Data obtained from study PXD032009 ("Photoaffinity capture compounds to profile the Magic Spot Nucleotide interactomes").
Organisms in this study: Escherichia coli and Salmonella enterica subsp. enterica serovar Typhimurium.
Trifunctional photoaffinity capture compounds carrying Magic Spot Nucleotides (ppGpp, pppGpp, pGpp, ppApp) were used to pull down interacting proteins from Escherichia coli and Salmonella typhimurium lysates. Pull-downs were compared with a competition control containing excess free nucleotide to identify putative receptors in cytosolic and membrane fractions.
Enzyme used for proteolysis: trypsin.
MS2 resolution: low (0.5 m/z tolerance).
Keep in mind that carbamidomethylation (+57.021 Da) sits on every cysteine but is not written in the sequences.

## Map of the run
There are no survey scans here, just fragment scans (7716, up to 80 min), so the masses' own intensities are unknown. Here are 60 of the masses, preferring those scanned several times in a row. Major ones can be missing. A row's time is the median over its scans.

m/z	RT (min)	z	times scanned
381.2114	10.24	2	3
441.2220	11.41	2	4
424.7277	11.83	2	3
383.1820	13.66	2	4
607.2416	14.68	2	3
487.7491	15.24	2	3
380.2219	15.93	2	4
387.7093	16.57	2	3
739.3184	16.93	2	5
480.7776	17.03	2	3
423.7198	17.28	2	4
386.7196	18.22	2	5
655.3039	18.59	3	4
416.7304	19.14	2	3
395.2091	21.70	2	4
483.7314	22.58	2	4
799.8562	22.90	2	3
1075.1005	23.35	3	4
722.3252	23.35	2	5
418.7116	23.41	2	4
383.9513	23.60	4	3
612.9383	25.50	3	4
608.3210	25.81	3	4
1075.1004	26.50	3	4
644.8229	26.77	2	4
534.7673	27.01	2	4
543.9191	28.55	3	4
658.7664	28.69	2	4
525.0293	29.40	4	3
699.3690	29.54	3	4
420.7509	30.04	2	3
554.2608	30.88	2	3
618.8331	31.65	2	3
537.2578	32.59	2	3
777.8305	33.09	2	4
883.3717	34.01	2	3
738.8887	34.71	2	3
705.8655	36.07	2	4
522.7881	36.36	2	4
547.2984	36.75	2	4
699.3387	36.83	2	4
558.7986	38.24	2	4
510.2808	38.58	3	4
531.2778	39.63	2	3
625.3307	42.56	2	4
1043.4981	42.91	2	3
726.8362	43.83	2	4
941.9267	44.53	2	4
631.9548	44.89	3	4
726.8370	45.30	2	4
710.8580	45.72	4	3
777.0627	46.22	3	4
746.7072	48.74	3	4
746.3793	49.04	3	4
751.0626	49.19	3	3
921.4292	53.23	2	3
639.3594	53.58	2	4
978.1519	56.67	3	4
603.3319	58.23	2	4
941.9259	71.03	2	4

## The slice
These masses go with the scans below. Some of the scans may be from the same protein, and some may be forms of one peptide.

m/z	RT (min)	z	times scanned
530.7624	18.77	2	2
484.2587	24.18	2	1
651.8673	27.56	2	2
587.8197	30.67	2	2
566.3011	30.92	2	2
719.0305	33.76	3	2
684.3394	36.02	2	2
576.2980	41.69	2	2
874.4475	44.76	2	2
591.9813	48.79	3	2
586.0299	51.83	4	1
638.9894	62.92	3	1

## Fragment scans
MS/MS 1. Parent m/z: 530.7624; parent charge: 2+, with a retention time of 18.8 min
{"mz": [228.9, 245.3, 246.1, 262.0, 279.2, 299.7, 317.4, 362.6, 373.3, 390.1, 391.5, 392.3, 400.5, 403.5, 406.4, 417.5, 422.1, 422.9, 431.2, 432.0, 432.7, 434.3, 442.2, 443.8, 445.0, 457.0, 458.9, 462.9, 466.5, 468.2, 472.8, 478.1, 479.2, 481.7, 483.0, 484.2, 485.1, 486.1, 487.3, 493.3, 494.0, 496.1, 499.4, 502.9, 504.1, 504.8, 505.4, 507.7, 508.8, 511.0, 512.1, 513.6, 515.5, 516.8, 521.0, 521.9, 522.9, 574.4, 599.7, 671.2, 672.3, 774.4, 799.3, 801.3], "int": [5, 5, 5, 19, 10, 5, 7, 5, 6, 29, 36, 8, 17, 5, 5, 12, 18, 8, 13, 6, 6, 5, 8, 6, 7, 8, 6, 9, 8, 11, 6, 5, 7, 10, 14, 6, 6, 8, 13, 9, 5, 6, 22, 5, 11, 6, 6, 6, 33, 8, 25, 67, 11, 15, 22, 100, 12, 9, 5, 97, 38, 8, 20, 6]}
Proposed sequence: FNQPEQAAR
Reliability: near certain
Peak labels: 246.1 = y2; 671.2 = y6; 799.3 = y7; 262.0 = b2; 390.1 = b3; 521.9 = prec-18(2+); 672.3 = y6 isotope

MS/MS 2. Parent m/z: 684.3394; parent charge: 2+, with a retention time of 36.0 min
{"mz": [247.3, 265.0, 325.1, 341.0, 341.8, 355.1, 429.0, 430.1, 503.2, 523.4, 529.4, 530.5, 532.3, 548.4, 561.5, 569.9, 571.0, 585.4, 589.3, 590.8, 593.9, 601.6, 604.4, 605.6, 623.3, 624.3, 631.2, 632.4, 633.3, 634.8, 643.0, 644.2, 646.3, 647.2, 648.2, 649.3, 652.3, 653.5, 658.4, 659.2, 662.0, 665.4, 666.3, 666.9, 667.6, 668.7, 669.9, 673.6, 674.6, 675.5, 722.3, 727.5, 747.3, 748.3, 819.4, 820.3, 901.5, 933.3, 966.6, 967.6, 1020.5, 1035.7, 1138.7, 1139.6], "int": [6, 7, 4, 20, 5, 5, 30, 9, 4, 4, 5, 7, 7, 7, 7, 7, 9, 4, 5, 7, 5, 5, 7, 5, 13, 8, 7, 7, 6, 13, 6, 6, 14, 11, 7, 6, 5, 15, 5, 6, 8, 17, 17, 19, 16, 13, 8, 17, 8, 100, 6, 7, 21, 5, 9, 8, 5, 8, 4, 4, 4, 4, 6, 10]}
Proposed sequence: VFTSWTGGGAAASR
Reliability: near certain
Peak labels: 532.3 = y6; 589.3 = y7; 646.3 = y8; 747.3 = y9; 933.3 = y10; 1020.5 = y11; 634.8 = y13(2+); 722.3 = b6; 675.5 = prec-18(2+); 748.3 = y9 isotope

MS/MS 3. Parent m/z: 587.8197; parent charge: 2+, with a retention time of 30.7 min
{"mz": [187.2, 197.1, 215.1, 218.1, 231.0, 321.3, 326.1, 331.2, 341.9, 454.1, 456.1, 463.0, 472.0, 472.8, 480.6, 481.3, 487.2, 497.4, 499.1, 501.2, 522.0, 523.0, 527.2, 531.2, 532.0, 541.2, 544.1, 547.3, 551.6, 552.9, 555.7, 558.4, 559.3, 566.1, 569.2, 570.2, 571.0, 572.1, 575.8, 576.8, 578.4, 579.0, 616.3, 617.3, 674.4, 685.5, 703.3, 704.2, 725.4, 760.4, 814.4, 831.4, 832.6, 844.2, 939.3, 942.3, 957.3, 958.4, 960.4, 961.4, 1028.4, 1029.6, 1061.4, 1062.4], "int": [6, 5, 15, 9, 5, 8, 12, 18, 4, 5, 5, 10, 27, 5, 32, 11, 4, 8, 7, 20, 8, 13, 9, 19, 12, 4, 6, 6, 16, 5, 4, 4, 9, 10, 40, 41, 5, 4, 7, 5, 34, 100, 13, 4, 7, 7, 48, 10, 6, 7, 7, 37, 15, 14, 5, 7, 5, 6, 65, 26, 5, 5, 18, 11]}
Proposed sequence: ITEQSDGLLAK
Reliability: near certain
Peak labels: 218.1 = y2; 331.2 = y3; 501.2 = y5; 616.3 = y6; 703.3 = y7; 831.4 = y8; 960.4 = y9; 480.6 = y9(2+); 1061.4 = y10; 215.1 = b2; 472.0 = b4; 559.3 = b5; 844.2 = b8; 957.3 = b9; 1028.4 = b10; 942.3 = y9-18; 197.1 = b2-18; 326.1 = b3-18; 454.1 = b4-18; 541.2 = b5-18; 939.3 = b9-18; 187.2 = a2; 531.2 = y10(2+) or a5; 579.0 = prec-18(2+); 617.3 = y6 isotope; 704.2 = y7 isotope; 832.6 = y8 isotope; 961.4 = y9 isotope; 1062.4 = y10 isotope

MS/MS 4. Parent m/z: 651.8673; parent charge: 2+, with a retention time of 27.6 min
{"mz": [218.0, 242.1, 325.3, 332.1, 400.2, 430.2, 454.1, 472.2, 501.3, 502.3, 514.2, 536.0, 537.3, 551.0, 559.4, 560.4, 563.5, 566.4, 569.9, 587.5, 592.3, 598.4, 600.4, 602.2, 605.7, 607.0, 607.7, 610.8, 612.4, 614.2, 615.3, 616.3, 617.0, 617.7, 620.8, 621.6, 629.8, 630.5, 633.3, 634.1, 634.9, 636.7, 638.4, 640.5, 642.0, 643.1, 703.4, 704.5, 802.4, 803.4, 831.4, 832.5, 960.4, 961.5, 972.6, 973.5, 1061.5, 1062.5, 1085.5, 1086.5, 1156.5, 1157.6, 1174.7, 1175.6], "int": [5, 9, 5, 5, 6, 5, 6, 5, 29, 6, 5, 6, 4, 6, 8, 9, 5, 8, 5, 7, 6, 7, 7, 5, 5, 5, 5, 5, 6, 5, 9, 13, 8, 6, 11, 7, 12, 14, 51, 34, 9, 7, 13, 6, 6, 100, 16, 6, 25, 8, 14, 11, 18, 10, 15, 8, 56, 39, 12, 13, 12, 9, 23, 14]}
Compared with scan 3, this peptide measures about 128.10 Da heavier. Recurring here: that scan's y2, y5, y6, y7, y8, y9 and y10. Shifted by that mass: that scan's b4 to 600.4 (b5 here), b9 to 1085.5 (b10 here), b10 to 1156.5 (b11 here).
Proposed sequence: KITEQSDGLLAK
Reliability: near certain
Peak labels: 218.0 = y2; 501.3 = y5; 616.3 = y6; 703.4 = y7; 831.4 = y8; 960.4 = y9; 1061.5 = y10; 1174.7 = y11; 242.1 = b2; 472.2 = b4; 600.4 = b5; 802.4 = b7; 1085.5 = b10; 1156.5 = b11; 598.4 = y6-18; 325.3 = b3-18; 643.1 = prec-18(2+); 502.3 = y5 isotope; 704.5 = y7 isotope; 803.4 = b7 isotope; 961.5 = y9 isotope; 1062.5 = y10 isotope; 1157.6 = b11 isotope; 1175.6 = y11 isotope

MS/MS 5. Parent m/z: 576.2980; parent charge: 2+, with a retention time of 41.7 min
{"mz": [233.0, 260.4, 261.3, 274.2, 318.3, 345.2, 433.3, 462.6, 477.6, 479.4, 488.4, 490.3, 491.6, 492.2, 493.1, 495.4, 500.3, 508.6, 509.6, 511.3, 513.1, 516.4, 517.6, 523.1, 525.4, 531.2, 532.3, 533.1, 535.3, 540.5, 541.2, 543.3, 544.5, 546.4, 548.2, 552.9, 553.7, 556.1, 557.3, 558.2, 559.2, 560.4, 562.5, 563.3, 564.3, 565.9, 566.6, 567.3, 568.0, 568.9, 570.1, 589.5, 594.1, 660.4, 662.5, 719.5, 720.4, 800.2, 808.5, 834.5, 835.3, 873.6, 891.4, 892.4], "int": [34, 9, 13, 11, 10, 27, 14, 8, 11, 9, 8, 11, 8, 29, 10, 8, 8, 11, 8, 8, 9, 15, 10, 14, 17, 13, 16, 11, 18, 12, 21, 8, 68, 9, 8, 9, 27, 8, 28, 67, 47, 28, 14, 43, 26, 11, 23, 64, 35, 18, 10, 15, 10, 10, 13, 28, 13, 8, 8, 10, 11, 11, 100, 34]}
Proposed sequence: M[Oxidation]IGDGVAFAVR
Reliability: near certain
Peak labels: 274.2 = y2; 345.2 = y3; 492.2 = y4; 563.3 = y5; 662.5 = y6; 719.5 = y7; 834.5 = y8; 891.4 = y9; 433.3 = b4; 233.0 = a2; 567.3 = prec-18(2+); 493.1 = y4 isotope; 720.4 = y7 isotope; 892.4 = y9 isotope

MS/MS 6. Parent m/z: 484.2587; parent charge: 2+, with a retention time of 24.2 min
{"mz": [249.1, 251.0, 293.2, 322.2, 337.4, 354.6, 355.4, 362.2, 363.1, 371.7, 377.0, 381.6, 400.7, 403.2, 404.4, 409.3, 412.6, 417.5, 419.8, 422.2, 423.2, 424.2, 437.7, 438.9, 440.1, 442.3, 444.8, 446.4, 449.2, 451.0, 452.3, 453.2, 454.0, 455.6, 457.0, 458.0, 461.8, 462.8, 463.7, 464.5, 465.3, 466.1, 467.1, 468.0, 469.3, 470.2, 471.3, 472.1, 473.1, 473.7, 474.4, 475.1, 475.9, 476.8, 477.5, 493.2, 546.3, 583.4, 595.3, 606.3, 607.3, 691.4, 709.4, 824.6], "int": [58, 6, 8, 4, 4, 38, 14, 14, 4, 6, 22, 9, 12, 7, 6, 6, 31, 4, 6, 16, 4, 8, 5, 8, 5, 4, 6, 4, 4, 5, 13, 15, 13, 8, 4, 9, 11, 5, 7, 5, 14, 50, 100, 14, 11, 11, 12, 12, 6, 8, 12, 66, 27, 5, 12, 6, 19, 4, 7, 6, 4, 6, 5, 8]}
Proposed sequence: [Acetyl]-TDYAISKK
Reliability: near certain
Peak labels: 362.2 = y3; 546.3 = y5; 709.4 = y6; 824.6 = y7; 412.6 = y7(2+); 422.2 = b3; 493.2 = b4; 606.3 = b5; 691.4 = y6-18; 363.1 = y3 isotope; 423.2 = b3 isotope

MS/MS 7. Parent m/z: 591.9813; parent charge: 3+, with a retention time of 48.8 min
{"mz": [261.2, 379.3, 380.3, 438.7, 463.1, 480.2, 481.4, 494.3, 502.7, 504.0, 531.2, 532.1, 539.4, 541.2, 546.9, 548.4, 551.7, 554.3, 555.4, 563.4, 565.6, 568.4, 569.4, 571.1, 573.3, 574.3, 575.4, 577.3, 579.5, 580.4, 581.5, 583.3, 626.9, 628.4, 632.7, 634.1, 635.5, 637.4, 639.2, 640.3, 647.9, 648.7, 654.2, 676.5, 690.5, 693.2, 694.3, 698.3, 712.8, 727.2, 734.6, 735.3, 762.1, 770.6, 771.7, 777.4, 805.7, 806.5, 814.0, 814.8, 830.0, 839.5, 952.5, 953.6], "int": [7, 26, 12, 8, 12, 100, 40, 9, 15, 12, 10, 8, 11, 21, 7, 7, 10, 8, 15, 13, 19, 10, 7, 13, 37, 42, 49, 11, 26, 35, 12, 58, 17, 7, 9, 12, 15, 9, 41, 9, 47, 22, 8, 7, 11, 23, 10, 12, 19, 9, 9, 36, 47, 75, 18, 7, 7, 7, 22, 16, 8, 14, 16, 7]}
Proposed sequence: FSAPSHIVLENVTFGR
Reliability: near certain
Peak labels: 379.3 = y3; 480.2 = y4; 693.2 = y6; 574.3 = y10(2+); 735.3 = y13(2+); 770.6 = y14(2+); 814.0 = y15(2+); 839.5 = b8; 952.5 = b9; 541.2 = b10(2+); 647.9 = b12(2+); 698.3 = b13(2+); 694.3 = y6 isotope; 953.6 = b9 isotope

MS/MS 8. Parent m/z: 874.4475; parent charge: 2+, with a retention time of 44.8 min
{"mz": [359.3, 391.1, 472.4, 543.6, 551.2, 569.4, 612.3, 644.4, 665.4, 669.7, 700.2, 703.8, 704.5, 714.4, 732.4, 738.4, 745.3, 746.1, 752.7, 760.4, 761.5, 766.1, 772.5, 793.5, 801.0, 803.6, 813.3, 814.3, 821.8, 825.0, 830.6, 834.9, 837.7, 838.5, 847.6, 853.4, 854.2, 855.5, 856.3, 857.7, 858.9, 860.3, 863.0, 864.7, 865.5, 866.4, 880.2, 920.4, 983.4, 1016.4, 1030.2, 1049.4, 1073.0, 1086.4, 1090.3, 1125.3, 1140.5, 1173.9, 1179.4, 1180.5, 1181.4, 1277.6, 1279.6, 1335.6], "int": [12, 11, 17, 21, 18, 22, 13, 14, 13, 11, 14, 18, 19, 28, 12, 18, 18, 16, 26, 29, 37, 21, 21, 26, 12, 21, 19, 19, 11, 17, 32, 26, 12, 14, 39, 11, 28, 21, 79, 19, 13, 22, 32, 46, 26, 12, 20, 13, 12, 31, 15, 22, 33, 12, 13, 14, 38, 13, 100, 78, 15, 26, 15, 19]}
Proposed sequence: ILDAGVYDEQGDLIAR
Reliability: near certain
Peak labels: 359.3 = y3; 472.4 = y4; 644.4 = y6; 772.5 = y7; 1016.4 = y9; 1179.4 = y10; 1335.6 = y12; 761.5 = y14(2+); 569.4 = b6; 732.4 = b7; 847.6 = b8; 714.4 = b7-18; 1180.5 = y10 isotope

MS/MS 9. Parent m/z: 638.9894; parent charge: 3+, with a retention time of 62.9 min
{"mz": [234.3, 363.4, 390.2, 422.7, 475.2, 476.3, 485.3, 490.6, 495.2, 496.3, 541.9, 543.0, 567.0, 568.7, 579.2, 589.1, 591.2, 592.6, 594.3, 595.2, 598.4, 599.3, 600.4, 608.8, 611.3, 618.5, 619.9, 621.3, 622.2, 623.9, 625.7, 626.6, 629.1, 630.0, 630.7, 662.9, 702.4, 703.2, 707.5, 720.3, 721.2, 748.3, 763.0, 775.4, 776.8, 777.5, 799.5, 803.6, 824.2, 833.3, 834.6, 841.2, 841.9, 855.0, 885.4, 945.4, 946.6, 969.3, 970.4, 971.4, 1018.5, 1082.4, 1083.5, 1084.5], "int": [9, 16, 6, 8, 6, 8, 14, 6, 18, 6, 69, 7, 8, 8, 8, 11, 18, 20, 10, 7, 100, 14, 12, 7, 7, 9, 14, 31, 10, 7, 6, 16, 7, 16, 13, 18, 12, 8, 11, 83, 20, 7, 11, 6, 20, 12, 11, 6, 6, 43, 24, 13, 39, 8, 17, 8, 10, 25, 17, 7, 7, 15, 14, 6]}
Proposed sequence: DEILQEQILIETEGER
Reliability: very likely
Peak labels: 591.2 = y5; 720.3 = y6; 833.3 = y7; 946.6 = y8; 594.3 = y10(2+); 969.3 = b8; 485.3 = b8(2+); 1082.4 = b9; 541.9 = b9(2+); 598.4 = b10(2+); 662.9 = b11(2+); 476.3 = b8-18(2+); 721.2 = y6 isotope; 970.4 = b8 isotope

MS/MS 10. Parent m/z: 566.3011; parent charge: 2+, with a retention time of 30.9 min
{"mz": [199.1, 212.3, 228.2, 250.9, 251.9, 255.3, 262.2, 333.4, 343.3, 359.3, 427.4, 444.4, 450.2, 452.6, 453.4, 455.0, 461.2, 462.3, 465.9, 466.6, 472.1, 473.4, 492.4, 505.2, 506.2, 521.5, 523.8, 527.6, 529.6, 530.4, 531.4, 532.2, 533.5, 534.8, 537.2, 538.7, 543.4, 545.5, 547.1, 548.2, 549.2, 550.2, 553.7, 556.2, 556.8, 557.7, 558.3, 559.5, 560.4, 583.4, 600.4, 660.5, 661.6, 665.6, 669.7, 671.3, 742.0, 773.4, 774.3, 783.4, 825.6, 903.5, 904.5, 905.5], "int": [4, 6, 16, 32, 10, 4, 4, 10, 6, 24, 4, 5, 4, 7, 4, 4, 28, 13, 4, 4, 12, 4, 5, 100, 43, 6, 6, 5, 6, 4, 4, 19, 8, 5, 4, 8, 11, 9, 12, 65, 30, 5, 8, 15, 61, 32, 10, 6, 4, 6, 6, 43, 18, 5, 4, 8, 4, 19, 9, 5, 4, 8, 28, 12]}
Proposed sequence: INMIQAGAASR
Reliability: near certain
Peak labels: 262.2 = y2; 333.4 = y3; 461.2 = y5; 532.2 = y6; 660.5 = y7; 773.4 = y8; 904.5 = y9; 228.2 = b2; 359.3 = b3; 472.1 = b4; 600.4 = b5; 583.4 = b5-17; 556.8 = prec-18(2+); 661.6 = y7 isotope; 774.3 = y8 isotope; 905.5 = y9 isotope

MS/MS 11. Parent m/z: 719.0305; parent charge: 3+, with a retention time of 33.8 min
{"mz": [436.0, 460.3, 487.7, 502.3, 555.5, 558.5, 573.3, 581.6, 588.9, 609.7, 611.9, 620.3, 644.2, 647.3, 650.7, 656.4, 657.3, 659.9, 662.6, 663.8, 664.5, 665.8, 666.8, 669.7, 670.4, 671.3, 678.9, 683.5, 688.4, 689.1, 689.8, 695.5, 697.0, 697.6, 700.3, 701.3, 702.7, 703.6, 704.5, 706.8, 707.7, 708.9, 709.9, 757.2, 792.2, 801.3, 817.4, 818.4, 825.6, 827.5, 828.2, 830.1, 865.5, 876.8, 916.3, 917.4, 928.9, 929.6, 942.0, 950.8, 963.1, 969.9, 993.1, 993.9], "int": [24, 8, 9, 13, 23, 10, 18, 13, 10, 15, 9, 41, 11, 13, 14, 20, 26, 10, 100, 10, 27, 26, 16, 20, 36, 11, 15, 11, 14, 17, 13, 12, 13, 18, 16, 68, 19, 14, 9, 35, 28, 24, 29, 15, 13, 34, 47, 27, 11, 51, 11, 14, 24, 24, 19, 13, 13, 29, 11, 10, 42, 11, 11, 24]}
Proposed sequence: AVQQQAQAREEVEDAVEVR
Reliability: near certain
Peak labels: 502.3 = y4; 573.3 = y5; 688.4 = y6; 817.4 = y7; 665.8 = y11(2+); 701.3 = y12(2+); 801.3 = y14(2+); 928.9 = y16(2+); 993.1 = y17(2+); 662.6 = y17(3+); 620.3 = b11(2+); 827.5 = b15(2+); 818.4 = y7 isotope

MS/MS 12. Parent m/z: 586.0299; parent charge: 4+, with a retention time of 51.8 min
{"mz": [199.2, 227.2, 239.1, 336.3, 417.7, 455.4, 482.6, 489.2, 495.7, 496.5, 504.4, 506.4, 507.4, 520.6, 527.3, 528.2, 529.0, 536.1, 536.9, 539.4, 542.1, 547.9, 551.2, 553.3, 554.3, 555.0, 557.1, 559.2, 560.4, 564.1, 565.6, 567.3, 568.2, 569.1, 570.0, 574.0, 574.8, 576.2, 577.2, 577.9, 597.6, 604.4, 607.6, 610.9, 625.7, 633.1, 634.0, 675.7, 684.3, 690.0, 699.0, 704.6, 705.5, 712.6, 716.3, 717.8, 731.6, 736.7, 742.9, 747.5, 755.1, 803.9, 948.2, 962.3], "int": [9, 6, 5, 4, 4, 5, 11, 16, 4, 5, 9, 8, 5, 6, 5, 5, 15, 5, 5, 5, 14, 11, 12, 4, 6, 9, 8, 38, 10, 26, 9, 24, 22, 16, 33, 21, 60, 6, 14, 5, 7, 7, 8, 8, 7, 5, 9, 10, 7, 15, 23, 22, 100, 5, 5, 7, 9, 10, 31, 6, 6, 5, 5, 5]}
Proposed sequence: no reliable match

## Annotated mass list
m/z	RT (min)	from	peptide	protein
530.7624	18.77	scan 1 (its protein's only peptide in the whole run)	FNQPEQAAR	lsrA (rests on one peptide)
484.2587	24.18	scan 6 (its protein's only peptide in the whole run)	[Acetyl]-TDYAISKK	fliL (rests on one peptide)
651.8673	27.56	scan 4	KITEQSDGLLAK	srlE
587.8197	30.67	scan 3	ITEQSDGLLAK	srlE
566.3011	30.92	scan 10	INMIQAGAASR	trg
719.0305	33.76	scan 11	AVQQQAQAREEVEDAVEVR	fliF
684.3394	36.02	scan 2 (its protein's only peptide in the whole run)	VFTSWTGGGAAASR	Protease 1 (P15636) of Achromobacter lyticus, a contaminant (rests on one peptide)
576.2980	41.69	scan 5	M[Oxidation]IGDGVAFAVR	treB
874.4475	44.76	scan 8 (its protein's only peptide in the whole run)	ILDAGVYDEQGDLIAR	smp (rests on one peptide)
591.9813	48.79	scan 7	FSAPSHIVLENVTFGR	yicH
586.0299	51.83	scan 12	unlabelled	-
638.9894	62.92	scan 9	DEILQEQILIETEGER	ycbZ

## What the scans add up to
- Scans 3 and 4: 2 peptides of PTS system glucitol/sorbitol-specific EIIB component (srlE, P56580, Escherichia coli). These scans cover residues 139-150 of its 319 residues.